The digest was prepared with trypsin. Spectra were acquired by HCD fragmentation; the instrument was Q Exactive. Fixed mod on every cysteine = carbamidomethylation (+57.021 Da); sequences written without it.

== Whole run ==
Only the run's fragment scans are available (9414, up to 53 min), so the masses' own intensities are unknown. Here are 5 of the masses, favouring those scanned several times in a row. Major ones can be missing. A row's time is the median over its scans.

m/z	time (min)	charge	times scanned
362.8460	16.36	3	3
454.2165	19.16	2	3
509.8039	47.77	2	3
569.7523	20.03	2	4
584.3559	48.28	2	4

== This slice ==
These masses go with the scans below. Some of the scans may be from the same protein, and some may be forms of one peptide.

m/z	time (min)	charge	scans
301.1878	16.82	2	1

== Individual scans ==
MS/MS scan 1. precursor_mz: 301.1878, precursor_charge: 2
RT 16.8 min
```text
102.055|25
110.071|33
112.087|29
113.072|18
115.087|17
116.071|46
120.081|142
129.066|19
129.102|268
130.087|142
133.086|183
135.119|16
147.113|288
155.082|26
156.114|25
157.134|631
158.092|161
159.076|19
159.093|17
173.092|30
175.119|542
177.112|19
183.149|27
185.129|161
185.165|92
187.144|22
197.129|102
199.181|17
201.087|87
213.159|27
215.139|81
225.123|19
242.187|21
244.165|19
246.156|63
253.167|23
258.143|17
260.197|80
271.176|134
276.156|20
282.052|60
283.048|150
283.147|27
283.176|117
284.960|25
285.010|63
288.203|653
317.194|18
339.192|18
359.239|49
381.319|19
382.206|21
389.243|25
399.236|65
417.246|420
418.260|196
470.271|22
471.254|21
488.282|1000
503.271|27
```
Candidates, best first:
1. LAGVGGK, 80%
Ion assignments:
```text
102.055|25 = ?
110.071|33 = ?
112.087|29 = ?
113.072|18 = ?
115.087|17 = ?
116.071|46 = ?
120.081|142 = ?
129.066|19 = ?
129.102|268 = y1-H2O
130.087|142 = y1-NH3
133.086|183 = ?
135.119|16 = ?
147.113|288 = y1
155.082|26 = ?
156.114|25 = ?
157.134|631 = a2
158.092|161 = ?
159.076|19 = ?
159.093|17 = ?
173.092|30 = ?
175.119|542 = ?
177.112|19 = ?
183.149|27 = ?
185.129|161 = b2
185.165|92 = ?
187.144|22 = ?
197.129|102 = ?
199.181|17 = ?
201.087|87 = ?
213.159|27 = ?
215.139|81 = ?
225.123|19 = ?
242.187|21 = ?
244.165|19 = ?
246.156|63 = ?
253.167|23 = ?
258.143|17 = ?
260.197|80 = ?
271.176|134 = ?
276.156|20 = ?
282.052|60 = ?
283.048|150 = ?
283.147|27 = ?
283.176|117 = ?
284.960|25 = ?
285.010|63 = ?
288.203|653 = ?
317.194|18 = ?
339.192|18 = ?
359.239|49 = ?
381.319|19 = ?
382.206|21 = ?
389.243|25 = ?
399.236|65 = ?
417.246|420 = y5
418.260|196 = ?
470.271|22 = ?
471.254|21 = y6-NH3
488.282|1000 = y6
503.271|27 = ?
```

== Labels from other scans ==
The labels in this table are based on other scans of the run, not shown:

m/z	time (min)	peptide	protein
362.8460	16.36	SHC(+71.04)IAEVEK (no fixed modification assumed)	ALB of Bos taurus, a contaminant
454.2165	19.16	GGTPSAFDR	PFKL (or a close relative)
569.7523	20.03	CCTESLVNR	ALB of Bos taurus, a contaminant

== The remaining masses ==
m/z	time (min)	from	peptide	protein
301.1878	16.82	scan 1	LAGVGGK (uncertain)	-
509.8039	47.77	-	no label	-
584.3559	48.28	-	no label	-